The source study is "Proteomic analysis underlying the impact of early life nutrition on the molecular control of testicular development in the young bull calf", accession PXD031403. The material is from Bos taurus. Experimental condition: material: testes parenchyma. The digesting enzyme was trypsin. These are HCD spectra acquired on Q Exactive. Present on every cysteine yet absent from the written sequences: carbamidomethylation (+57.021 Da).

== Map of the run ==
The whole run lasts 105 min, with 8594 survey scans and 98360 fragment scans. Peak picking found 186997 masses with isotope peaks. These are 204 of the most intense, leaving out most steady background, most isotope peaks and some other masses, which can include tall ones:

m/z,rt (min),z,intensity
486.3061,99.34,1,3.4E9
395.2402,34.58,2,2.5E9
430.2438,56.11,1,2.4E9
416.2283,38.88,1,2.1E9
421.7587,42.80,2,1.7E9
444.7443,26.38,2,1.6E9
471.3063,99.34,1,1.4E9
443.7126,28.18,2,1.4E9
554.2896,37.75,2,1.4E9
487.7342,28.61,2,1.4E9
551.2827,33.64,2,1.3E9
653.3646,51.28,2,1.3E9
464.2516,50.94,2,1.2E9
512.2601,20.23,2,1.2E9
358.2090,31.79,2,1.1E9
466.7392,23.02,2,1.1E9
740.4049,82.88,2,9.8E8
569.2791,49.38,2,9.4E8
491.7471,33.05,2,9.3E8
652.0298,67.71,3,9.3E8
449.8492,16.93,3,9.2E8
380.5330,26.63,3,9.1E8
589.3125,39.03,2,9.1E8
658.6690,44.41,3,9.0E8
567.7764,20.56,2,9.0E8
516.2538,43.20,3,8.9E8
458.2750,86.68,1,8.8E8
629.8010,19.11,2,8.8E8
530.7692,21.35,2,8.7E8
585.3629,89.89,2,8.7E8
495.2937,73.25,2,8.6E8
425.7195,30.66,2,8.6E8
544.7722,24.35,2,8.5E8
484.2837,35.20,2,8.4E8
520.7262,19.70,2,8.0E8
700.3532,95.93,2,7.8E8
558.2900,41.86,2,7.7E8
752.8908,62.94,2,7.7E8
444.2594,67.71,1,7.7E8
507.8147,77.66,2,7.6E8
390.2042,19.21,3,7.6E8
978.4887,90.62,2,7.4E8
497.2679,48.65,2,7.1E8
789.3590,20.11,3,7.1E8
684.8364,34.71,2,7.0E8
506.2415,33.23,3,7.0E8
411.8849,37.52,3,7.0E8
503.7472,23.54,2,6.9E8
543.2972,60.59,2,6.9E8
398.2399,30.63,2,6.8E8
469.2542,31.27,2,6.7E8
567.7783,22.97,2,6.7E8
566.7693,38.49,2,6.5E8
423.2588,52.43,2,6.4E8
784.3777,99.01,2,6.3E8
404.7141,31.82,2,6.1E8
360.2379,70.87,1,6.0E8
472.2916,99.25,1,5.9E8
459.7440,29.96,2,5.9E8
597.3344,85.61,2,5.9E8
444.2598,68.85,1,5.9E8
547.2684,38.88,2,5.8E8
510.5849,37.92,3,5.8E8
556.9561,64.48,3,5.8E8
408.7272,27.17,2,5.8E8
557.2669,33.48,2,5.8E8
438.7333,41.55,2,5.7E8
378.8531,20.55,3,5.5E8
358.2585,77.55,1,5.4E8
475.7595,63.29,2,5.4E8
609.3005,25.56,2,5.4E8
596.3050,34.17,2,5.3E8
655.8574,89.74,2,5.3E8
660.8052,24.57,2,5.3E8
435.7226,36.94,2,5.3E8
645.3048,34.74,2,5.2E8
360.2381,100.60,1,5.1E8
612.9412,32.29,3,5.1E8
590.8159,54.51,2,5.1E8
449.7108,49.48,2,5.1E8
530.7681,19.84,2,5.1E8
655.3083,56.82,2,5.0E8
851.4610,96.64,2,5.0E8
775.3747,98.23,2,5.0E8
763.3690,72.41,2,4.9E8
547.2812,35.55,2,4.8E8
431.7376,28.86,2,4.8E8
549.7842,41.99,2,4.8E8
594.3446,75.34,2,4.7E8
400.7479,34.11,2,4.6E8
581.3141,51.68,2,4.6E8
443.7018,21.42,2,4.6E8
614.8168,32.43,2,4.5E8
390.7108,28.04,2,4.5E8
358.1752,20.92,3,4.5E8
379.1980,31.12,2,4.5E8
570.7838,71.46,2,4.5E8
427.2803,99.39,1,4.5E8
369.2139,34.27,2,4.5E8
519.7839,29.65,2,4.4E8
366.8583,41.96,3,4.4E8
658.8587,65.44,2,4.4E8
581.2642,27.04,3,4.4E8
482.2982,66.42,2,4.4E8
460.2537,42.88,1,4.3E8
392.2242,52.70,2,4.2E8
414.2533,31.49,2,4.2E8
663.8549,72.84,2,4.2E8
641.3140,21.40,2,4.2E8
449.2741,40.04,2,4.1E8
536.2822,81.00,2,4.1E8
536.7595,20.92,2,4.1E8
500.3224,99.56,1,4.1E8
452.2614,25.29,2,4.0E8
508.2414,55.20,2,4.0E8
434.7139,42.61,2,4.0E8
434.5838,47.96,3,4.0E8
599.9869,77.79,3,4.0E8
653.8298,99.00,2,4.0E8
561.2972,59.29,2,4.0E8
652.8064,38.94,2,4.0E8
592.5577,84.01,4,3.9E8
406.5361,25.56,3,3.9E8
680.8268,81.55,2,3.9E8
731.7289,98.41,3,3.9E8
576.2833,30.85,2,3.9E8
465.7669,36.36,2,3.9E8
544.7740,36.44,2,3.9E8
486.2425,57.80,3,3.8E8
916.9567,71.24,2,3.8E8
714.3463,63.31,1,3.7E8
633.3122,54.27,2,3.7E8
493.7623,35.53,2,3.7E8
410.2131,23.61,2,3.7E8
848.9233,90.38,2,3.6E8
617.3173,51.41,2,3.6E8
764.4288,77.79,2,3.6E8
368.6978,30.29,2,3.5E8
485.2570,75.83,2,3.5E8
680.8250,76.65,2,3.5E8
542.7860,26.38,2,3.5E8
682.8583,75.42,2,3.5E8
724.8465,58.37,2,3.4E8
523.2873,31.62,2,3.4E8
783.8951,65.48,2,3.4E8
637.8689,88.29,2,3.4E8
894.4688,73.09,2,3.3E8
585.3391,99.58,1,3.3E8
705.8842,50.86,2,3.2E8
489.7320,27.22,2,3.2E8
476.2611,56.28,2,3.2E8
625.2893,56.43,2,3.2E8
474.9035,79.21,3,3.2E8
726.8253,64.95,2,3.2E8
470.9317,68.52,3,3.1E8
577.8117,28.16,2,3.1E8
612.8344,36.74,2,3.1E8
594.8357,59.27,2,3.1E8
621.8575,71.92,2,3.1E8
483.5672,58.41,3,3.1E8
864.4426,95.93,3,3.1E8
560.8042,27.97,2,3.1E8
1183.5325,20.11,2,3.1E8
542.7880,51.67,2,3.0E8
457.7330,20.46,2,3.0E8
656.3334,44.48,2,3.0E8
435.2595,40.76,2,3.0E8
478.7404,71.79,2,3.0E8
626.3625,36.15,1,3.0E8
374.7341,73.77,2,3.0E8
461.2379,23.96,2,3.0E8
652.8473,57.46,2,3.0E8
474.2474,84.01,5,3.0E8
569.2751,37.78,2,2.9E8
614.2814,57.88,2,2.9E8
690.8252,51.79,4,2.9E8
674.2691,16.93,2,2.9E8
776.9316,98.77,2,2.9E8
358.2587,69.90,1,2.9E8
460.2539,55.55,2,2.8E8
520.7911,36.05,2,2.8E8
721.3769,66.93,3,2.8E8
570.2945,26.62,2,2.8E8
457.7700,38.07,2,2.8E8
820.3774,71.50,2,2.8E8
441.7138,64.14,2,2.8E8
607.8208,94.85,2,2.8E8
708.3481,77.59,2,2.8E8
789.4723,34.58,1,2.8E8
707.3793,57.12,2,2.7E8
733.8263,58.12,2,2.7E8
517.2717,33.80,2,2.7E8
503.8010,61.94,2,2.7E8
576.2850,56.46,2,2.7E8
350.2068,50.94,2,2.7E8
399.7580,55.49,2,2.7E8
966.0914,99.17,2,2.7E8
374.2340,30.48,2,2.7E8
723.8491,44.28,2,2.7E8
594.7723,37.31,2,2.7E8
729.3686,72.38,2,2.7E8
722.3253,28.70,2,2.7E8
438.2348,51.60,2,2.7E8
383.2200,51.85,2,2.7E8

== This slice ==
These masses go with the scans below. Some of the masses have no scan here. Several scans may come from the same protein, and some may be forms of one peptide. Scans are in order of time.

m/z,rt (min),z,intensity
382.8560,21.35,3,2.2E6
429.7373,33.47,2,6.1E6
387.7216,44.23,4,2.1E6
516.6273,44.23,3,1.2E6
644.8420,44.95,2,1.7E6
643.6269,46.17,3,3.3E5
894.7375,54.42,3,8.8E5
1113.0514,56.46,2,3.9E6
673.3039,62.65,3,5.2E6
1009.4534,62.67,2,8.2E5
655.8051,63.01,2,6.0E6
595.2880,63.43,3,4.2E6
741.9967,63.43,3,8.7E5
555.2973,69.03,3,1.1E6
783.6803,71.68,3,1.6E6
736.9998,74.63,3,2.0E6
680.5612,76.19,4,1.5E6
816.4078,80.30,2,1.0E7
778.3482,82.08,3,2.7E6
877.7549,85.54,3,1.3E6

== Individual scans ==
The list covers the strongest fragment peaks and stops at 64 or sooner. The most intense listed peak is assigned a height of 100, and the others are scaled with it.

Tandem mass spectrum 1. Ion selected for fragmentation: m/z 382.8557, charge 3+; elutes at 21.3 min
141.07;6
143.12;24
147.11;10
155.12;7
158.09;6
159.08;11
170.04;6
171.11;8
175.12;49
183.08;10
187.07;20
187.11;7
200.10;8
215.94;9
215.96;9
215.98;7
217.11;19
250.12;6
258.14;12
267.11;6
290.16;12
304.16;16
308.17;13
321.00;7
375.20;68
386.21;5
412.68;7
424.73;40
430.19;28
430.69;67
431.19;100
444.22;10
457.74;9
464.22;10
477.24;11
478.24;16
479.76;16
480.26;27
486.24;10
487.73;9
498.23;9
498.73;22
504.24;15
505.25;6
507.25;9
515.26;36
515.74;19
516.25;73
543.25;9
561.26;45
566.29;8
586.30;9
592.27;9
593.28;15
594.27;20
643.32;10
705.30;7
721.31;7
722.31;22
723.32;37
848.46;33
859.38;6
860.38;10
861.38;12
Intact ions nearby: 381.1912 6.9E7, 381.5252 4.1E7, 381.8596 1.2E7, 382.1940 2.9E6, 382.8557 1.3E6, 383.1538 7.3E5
Match: KWEAAGEAER, secure, 99%
Peak labels:
375.20	y3
175.12	y1
561.26	y5
515.26	b4
304.16	y2
504.24	y4
643.32	b6
444.22	b3
586.30	b5
543.25	y5-H2O
498.23	b4-NH3
200.10	int(AAG)
158.09	b2 2+

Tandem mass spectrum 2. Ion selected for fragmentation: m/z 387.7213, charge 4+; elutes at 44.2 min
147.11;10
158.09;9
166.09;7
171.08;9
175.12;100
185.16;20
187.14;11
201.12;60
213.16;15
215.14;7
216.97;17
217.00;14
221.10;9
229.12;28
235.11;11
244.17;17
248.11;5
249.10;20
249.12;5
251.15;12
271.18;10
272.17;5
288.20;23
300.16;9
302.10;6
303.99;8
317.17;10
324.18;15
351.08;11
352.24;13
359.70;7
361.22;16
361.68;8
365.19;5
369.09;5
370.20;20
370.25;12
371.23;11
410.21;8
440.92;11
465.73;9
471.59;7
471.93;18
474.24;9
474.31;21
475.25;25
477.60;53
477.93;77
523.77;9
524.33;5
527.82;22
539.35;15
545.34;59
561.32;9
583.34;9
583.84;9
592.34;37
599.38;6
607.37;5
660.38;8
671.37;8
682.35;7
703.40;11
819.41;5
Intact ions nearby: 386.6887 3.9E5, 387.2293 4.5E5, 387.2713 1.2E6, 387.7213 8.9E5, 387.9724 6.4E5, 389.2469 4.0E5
Match: VQHEGLREPLTLR, secure, 99%
Peak labels:
175.12	y1
592.34	y10 2+
475.25	b8 2+
288.20	y2
527.82	y9 2+
440.92	y11 3+
271.18	y2-NH3
317.17	b8 3+
158.09	y1-NH3
523.77	b9 2+
583.34	y10-H2O 2+
300.16	int(EGL)
583.84	y10-NH3 2+
599.38	y5
365.19	b3

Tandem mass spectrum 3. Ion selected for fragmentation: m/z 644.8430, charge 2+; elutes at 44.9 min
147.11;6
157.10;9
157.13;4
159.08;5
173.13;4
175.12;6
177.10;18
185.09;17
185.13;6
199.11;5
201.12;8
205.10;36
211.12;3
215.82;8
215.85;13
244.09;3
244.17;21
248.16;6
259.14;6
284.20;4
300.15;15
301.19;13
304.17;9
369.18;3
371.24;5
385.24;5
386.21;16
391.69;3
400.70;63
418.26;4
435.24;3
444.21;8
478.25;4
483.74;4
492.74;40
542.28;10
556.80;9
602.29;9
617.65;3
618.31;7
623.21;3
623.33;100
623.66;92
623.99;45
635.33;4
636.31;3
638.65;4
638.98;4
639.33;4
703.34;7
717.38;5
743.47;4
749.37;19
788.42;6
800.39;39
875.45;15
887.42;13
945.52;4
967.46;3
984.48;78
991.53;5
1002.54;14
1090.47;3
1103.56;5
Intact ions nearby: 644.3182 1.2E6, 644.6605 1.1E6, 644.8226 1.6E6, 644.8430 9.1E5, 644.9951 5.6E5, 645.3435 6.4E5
Match: LADISAVSTEPGK via the M+1 peak, probable, 85%
Peak labels:
875.45	y9
300.15	b3
301.19	y3
618.31	y6
185.13	b2
788.42	y8
147.11	y1
717.38	y7
1103.56	y11
157.13	a2

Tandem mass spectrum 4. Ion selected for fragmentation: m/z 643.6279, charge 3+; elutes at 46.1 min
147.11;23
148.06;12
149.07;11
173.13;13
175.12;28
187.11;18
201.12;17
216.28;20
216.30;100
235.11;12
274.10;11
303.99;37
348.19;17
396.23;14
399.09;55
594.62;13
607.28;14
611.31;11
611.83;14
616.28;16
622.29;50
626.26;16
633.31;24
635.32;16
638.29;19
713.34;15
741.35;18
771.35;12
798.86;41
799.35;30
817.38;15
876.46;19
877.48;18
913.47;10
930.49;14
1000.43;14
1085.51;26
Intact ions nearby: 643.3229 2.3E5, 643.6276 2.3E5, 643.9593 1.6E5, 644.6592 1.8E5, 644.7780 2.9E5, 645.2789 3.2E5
Match: unidentified

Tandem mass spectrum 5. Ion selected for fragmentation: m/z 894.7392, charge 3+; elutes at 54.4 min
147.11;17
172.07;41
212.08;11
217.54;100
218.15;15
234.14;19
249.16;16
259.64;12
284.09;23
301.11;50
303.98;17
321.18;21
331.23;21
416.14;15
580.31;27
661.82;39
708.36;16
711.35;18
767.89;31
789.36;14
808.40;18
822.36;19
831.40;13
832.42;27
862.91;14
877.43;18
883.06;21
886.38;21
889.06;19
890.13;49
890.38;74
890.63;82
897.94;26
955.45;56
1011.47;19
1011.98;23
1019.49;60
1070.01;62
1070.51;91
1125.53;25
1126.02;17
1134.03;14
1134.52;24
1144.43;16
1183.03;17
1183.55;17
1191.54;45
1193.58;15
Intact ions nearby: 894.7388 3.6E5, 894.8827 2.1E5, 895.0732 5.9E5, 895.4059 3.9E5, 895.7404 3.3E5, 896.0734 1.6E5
Match: NGEDQTQDMELVETRPSGDGTFQK, secure, 99%
Peak labels:
1070.51	y19 2+ M+1
1070.01	y19 2+
1019.49	y18 2+
955.45	y17 2+
301.11	b3
1191.54	y21 2+
172.07	b2
661.82	y12 2+
767.89	y14 2+
580.31	y5
832.42	y15 2+
897.94	y16 2+
1125.53	y20-NH3 2+
284.09	b3-NH3
889.06	prec-NH3 3+
822.36	y8-NH3
711.35	y13 2+
147.11	y1
1183.03	y21-NH3 2+
416.14	b4
1193.58	y11
1134.03	y20 2+

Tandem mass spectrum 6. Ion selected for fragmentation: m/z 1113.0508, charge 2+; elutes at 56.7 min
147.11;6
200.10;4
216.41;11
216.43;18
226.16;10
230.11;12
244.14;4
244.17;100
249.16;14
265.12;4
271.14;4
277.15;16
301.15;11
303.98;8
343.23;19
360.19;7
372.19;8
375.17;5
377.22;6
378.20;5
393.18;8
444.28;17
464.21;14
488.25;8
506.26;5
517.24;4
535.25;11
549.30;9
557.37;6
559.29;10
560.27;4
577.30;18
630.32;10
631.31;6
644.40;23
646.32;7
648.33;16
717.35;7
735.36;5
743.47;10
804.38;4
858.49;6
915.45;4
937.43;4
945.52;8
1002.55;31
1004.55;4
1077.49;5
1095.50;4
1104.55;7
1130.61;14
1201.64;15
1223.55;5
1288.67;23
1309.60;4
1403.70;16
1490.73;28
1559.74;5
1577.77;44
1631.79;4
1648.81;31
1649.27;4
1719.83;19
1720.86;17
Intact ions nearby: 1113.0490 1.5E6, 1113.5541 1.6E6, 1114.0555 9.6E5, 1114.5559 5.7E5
Match: IYTQAASSDSAQGSDVSLTVPK, secure, 99%
Peak labels:
244.17	y2
1577.77	y16
1648.81	y17
1002.55	y10
1490.73	y15
1288.67	y13
644.40	y6
1719.83	y18
343.23	y3
577.30	b5
444.28	y4
648.33	b6
277.15	b2
1403.70	y14
1201.64	y12
464.21	int(YTQA)
249.16	a2
1130.61	y11
230.11	int(TQ)
301.15	int(TQA)
630.32	b6-H2O
743.47	y7
559.29	b5-H2O
226.16	y2-H2O
549.30	a5
488.25	b4-H2O
393.18	int(YTQ)
372.19	int(TQAA)
945.52	y9
1104.55	prec-NH3 2+
717.35	b7-H2O
360.19	b3-H2O
147.11	y1
557.37	y5
858.49	y8
631.31	b6-NH3
378.20	b3
735.36	b7
506.26	b4
1077.49	b11-H2O
375.17	int(YTQ-H2O)
1559.74	y16-H2O
1223.55	b12
804.38	b8-H2O
1631.79	y17-NH3
1095.50	b11
560.27	b5-NH3
915.45	y19-H2O 2+
937.43	b9
200.10	int(QA)
271.14	int(QAA)
265.12	int(YT)

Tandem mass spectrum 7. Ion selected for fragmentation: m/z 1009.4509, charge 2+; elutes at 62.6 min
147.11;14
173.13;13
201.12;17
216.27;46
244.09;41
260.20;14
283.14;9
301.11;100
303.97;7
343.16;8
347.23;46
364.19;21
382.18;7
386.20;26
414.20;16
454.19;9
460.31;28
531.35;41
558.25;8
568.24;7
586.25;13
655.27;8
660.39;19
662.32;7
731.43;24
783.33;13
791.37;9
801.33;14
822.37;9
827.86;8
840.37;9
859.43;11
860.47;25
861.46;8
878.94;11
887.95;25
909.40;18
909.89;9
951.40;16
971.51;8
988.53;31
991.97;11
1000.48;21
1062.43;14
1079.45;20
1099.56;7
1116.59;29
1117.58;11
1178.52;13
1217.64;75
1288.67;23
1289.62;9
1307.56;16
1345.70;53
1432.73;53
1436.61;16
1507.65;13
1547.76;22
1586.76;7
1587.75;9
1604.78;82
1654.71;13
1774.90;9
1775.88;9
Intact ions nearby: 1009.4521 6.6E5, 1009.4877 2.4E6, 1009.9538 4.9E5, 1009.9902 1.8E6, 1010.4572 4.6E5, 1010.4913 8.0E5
Match: TVYFAEEVQCEGSSFHK, secure, 99%
Peak labels:
364.19	b3
1079.45	y9
201.12	b2
1436.61	y12
1307.56	y11
951.40	y8
147.11	y1
1062.43	y9-NH3
1178.52	y10
173.13	a2
1654.71	y14
1507.65	y13
840.37	b7
791.37	y7
822.37	b7-H2O
827.86	y14 2+
662.32	y6
Likely co-fragmented peptide: DQGLGDSGATQQEAEALSLK, 2+, precursor 1009.49. Ions: b2 244.09, y2 260.20, b3 301.11, y3 347.23, b4 414.20, y4 460.31, y5 531.35, b6 586.25, y6 660.39, y7 731.43, b9 801.33, y8 860.47, y9 988.53, y10 1116.59, y11 1217.64, y12 1288.67, y13 1345.70, y14 1432.73, y15 1547.76, y16 1604.78

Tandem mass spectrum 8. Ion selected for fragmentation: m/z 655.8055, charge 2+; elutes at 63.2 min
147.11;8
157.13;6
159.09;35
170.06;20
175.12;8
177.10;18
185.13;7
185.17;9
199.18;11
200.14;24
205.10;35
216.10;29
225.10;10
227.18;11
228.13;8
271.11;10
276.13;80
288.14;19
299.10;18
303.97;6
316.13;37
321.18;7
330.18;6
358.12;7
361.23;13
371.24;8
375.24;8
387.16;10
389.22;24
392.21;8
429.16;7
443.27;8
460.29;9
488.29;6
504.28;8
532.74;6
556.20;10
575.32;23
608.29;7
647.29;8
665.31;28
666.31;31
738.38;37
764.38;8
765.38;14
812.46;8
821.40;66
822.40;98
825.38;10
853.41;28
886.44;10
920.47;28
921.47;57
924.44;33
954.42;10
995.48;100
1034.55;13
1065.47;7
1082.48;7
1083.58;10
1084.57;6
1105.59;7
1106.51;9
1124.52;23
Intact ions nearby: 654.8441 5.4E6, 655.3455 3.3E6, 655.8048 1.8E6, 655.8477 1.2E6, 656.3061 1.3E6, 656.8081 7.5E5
Match: WEAADYAESLR, secure, 99%
Peak labels:
995.48	y9
316.13	b2
738.38	y6
159.09	immonium W
924.44	y8
853.41	y7
1124.52	y10
575.32	y5
288.14	a2
387.16	b3
1106.51	y10-H2O
504.28	y4
175.12	y1
375.24	y3
647.29	prec-NH3 2+

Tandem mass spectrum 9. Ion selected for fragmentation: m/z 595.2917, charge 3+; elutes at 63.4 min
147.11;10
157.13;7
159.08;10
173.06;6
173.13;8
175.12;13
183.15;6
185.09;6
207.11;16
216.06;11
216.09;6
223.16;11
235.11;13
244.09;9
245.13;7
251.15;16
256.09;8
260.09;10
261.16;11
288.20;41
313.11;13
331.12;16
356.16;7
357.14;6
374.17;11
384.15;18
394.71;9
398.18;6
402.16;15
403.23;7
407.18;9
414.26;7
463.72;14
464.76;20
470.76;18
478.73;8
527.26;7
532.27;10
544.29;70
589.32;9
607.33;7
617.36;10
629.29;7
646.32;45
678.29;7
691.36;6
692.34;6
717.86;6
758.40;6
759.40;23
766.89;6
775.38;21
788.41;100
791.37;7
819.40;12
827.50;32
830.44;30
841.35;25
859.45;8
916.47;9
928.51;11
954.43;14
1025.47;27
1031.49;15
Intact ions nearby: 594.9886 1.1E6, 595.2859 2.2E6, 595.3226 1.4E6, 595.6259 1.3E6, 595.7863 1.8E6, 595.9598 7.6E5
Match: AYDGRDYIALNEDLR, uncertain, 50%; AYDGRDYLALNEDLR, uncertain, 50%
Leucine and isoleucine cannot be told apart here.
Peak labels, taking the likeliest candidate:
646.32	y5
288.20	y2
830.44	y7
1025.47	b9
841.35	b7
759.40	y6
775.38	y13 2+
207.11	a2
954.43	b8
175.12	y1
235.11	b2
532.27	y4
403.23	y3
629.29	y5-NH3
678.29	b6
717.86	y12 2+
Likely co-fragmented peptide: ASNGAPFPWNK, 2+, precursor 594.79. Ions: y1 147.11, b2 159.08, y2 261.16, y4 544.29, y5 691.36, y6 788.41, y7 859.45, y8 916.47

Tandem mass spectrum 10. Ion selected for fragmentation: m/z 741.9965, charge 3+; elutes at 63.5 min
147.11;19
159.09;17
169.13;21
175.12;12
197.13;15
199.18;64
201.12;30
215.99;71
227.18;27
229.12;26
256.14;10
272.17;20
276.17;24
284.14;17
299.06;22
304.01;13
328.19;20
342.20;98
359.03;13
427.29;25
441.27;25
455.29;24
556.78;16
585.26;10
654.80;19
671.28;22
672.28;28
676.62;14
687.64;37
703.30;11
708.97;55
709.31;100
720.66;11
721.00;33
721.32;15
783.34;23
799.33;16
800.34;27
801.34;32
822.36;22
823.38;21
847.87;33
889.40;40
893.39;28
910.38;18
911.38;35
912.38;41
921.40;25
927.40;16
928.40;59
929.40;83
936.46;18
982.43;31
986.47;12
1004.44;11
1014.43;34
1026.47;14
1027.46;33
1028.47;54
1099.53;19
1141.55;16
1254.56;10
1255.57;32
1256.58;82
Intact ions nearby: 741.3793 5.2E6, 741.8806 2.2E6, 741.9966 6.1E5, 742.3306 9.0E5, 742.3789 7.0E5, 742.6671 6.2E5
Match: VPWM[+15.9949]EQEGPEYWDRETR, secure, 99%
Peak labels:
709.31	y16 3+ M+1
708.97	y16 3+
912.38	y14-H2O 2+
889.40	y14-CH4SO 2+
1014.43	y15 2+
847.87	y13 2+
982.43	y15-CH4SO 2+
921.40	y14 2+
276.17	y2
169.13	a2
654.80	y10 2+
159.09	immonium W
197.13	b2
676.62	y15 3+
175.12	y1
720.66	prec-CH4SO 3+
Likely co-fragmented peptide: LLDLVQQSCNYK, 2+, precursor 740.88. Ions: y1 147.11, b2 227.18, b3 342.20, b4 455.29, y5 671.28, y7 927.40, y8 1026.47

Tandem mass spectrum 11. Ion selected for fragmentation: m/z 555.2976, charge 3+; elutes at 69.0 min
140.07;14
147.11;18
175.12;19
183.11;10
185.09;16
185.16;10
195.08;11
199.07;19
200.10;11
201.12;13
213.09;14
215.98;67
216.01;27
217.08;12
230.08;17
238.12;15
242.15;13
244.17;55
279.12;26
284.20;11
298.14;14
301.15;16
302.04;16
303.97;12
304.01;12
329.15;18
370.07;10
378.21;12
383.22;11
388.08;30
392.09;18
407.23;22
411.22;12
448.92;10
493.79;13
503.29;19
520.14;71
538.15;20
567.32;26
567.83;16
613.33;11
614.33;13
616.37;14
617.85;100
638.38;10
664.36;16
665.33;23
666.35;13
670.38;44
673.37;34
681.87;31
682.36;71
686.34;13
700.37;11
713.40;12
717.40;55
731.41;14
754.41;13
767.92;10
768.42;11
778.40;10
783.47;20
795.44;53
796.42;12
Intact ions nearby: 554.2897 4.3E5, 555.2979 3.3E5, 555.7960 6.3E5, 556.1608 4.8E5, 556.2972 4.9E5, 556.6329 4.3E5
Match: ETAQTFRVDLNTLR, secure, 99%
Peak labels:
617.85	y10 2+
717.40	y12 2+
673.37	y11-NH3 2+
681.87	y11 2+
567.32	y9 2+
407.23	y7-NH3 2+
503.29	y4
175.12	y1
301.15	int(TAQ)
731.41	y6
616.37	y5
213.09	b2-H2O
493.79	y8 2+
713.40	y6-H2O
768.42	y13 2+ M+1
767.92	y13 2+

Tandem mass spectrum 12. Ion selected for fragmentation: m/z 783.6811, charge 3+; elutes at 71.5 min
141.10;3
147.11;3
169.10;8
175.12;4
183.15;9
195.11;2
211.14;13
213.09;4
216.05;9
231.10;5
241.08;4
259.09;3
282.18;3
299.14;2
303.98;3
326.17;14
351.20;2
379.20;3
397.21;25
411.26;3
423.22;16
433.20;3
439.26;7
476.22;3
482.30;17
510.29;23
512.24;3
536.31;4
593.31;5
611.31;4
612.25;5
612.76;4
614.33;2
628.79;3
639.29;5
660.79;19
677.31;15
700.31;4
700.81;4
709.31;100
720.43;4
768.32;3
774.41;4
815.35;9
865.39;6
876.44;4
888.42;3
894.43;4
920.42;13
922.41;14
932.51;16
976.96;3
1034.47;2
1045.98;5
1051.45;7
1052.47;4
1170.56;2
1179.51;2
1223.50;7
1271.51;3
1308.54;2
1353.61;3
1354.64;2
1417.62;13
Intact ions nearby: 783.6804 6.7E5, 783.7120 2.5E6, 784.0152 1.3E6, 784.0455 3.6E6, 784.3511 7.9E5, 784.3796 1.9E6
Match: EEPRVPWM[+15.9949]EQEGPEYWDR, secure, 99%
Peak labels:
922.41	y7
1051.45	y8
865.39	y6
1045.98	y16 2+
639.29	y4
593.31	b5-H2O
231.10	a2
611.31	b5
894.43	b7
175.12	y1
241.08	b2-H2O
876.44	b7-H2O
433.20	y6 2+
476.22	y3
768.32	y5
512.24	b4
259.09	b2
1179.51	y9
1308.54	y10
Likely co-fragmented peptide: APLDIPIPDPPPKDDEM[+15.9949]ETDK, 3+, precursor 783.71. Ions: y1 147.11, b2 169.10, b3 282.18, b4 397.21, b5 510.29, b7 720.43, b9 932.51, y10 1223.50, y12 1417.62

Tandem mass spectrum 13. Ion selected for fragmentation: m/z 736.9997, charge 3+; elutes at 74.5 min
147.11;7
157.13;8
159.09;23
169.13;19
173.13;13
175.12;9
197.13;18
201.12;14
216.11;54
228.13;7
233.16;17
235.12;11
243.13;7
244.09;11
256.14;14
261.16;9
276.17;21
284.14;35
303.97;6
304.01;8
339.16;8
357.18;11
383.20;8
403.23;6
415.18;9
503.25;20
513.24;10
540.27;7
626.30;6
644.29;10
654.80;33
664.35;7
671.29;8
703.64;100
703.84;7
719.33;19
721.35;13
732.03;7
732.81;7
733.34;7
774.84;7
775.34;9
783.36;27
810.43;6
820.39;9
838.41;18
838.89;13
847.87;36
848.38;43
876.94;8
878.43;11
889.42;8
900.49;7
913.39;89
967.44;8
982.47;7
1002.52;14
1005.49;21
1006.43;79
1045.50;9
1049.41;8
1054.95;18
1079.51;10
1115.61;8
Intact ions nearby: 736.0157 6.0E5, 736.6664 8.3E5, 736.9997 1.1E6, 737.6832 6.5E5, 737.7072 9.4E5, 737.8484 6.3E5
Match: VPWMEQEGPEYWDRETR via the M+1 peak, secure, 99%
Peak labels:
703.64	y16 3+
913.39	y14 2+
1006.43	y15 2+
848.38	y13 2+ M+1
847.87	y13 2+
654.80	y10 2+
783.36	y12 2+
159.09	immonium W
276.17	y2
169.13	a2
719.33	y11 2+
1054.95	y16 2+
197.13	b2
513.24	y7 2+
175.12	y1
415.18	int(PWM)
775.34	y12-NH3 2+ M+1
383.20	b3
774.84	y12-NH3 2+
626.30	y9 2+

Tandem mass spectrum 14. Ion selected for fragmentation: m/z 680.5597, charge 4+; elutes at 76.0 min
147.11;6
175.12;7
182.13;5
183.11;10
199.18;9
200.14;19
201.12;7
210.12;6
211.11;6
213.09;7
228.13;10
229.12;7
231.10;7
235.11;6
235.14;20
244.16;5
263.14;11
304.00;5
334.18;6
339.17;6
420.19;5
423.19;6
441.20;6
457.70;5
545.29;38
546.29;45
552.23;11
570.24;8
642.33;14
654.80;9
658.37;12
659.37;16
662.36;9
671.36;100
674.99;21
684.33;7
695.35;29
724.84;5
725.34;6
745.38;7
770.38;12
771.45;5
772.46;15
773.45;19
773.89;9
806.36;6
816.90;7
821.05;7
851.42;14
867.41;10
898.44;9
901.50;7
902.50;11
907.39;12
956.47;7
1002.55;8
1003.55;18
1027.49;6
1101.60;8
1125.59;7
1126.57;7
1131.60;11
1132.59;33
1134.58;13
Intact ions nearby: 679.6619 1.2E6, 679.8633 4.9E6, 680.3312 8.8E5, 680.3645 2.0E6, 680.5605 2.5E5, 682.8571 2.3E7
Match: EEPRVPWMEQEGPEYWDRETR, uncertain, 60%
Peak labels:
654.80	y10 2+
821.05	y19 3+
231.10	a2
175.12	y1

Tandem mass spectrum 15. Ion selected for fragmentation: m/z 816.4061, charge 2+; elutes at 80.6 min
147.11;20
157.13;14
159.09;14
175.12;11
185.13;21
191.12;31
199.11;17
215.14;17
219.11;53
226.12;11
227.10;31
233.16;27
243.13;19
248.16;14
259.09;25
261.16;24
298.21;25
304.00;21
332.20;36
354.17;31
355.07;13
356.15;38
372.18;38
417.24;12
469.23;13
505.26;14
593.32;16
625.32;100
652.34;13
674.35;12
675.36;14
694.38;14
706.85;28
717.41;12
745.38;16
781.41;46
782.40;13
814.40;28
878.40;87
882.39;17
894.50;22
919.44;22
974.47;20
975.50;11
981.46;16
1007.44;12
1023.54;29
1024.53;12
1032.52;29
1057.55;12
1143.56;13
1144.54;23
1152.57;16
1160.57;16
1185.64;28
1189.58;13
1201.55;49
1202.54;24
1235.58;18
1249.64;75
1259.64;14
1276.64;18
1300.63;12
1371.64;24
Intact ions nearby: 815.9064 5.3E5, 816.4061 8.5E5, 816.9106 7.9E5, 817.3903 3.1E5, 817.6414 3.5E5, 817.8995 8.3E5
Match: FIAVGYVDDTQFTR, secure, 99%
Peak labels:
1201.55	y10
332.20	b3
233.16	a2
261.16	b2
1371.64	y12
1144.54	y9
882.39	y7
981.46	y8
652.34	y5
1300.63	y11
175.12	y1
Likely co-fragmented peptide: AFYPEEISSM[+15.9949]VLTK, 2+, precursor 815.91. Ions: y1 147.11, b2 219.11, y2 248.16, y6 694.38, y7 781.41, y8 894.50, y9 1023.54, y10 1152.57

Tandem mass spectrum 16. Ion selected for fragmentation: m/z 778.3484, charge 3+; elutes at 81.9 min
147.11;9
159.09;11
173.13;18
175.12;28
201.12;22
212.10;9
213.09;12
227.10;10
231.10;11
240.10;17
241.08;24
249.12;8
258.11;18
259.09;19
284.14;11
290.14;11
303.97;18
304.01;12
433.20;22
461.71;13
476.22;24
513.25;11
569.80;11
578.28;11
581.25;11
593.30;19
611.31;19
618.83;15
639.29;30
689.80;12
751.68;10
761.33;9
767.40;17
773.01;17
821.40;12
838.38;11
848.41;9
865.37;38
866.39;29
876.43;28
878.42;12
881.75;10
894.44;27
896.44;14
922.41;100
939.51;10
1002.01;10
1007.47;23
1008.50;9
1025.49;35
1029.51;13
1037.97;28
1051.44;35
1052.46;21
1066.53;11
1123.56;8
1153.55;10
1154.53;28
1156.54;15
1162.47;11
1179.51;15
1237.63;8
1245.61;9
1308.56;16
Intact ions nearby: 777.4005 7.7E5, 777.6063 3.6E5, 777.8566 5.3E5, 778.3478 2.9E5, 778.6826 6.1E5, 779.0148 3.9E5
Against scan 12, this peptide measures about 16.00 Da lighter. Shared peaks include that scan's y3, y4, y6, y6 2+, y7, y8, y9 and y10. Shifted by that mass, divided by the ion's charge: scan 12's y16 2+ to 1037.97.
Match: EEPRVPWMEQEGPEYWDR, secure, 99%
Peak labels:
922.41	y7
865.37	y6
1025.49	b8
1051.44	y8
639.29	y4
175.12	y1
876.43	b7-H2O
1154.53	b9
1037.97	y16 2+
894.44	b7
476.22	y3
241.08	b2-H2O
1007.47	b8-H2O
433.20	y6 2+
611.31	b5
593.30	b5-H2O
259.09	b2
258.11	int(EQ)
240.10	int(EQ-H2O)
767.40	int(PRVPWM)
1308.56	y10
1179.51	y9
461.71	y7 2+
231.10	a2
290.14	y2
159.09	immonium W
513.25	b8 2+
581.25	y9-H2O 2+
1162.47	y9-NH3
284.14	int(PW)
227.10	int(EP)

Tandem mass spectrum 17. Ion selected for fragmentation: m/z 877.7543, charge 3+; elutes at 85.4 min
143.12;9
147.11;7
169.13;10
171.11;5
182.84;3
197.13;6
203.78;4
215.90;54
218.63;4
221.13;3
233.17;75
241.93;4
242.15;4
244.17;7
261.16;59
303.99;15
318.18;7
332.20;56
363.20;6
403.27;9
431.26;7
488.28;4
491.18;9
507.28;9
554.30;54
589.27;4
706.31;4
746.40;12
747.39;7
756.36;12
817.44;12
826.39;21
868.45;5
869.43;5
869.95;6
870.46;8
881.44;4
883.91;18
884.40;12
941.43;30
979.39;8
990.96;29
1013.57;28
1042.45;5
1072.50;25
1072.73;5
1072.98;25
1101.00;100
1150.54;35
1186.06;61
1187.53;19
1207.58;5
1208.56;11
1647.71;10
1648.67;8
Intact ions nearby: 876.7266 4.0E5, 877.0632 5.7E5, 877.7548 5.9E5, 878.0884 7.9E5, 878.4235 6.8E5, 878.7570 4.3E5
Match: FIAVGYVDDTQFTRFDSDAPNPR, probable, 90%
Peak labels:
1101.00	y19 2+
233.17	a2
1186.06	y21 2+
261.16	b2
332.20	b3
554.30	y5
1150.54	y20 2+
941.43	y16 2+
990.96	y17 2+
1072.50	y18 2+
826.39	y14 2+
883.91	y15 2+
756.36	y7
403.27	a4
143.12	int(AV-CO)
431.26	b4
171.11	int(AV)
488.28	b5

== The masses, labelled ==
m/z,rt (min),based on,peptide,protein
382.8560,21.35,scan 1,KWEAAGEAER,a variant or close relative of MHC class I heavy chain (O78030)
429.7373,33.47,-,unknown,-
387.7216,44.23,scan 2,VQHEGLREPLTLR,MHC class I heavy chain (O78030)
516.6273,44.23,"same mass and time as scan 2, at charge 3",VQHEGLREPLTLR,MHC class I heavy chain (O78030)
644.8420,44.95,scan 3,LADISAVSTEPGK via the M+1 peak,-
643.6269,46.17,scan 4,unknown,-
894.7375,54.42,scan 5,NGEDQTQDMELVETRPSGDGTFQK,a variant or close relative of MHC class I heavy chain (O78030)
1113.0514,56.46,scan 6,IYTQAASSDSAQGSDVSLTVPK,MHC class I heavy chain (O78030)
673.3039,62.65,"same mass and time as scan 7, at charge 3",TVYFAEEVQCEGSSFHK,CSRP1
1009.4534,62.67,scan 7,TVYFAEEVQCEGSSFHK,CSRP1
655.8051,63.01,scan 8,WEAADYAESLR,MHC class I heavy chain (O78030)
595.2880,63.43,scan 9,AYDGRDYIALNEDLR (I or L uncertain),a variant or close relative of MHC class I heavy chain (O78030)
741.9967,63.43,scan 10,VPWM[+15.9949]EQEGPEYWDRETR,MHC class I heavy chain (O78030)
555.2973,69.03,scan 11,ETAQTFRVDLNTLR,MHC class I heavy chain (O78030)
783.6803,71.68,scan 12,EEPRVPWM[+15.9949]EQEGPEYWDR,MHC class I heavy chain (O78030)
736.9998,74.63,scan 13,VPWMEQEGPEYWDRETR via the M+1 peak,MHC class I heavy chain (O78030)
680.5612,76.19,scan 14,EEPRVPWMEQEGPEYWDRETR (uncertain),"MHC class I heavy chain (O78030), if the peptide is right"
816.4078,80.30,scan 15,FIAVGYVDDTQFTR,MHC class I heavy chain (O78030)
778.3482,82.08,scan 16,EEPRVPWMEQEGPEYWDR,MHC class I heavy chain (O78030)
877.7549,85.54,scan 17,FIAVGYVDDTQFTRFDSDAPNPR,MHC class I heavy chain (O78030)

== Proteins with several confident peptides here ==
- Scans 1, 2, 5, 6, 8, 9, 10, 11, 12, 13, 15, 16 and 17: 11 peptides of MHC class I heavy chain (O78030) or of its close relatives. Scan 14 may belong here too.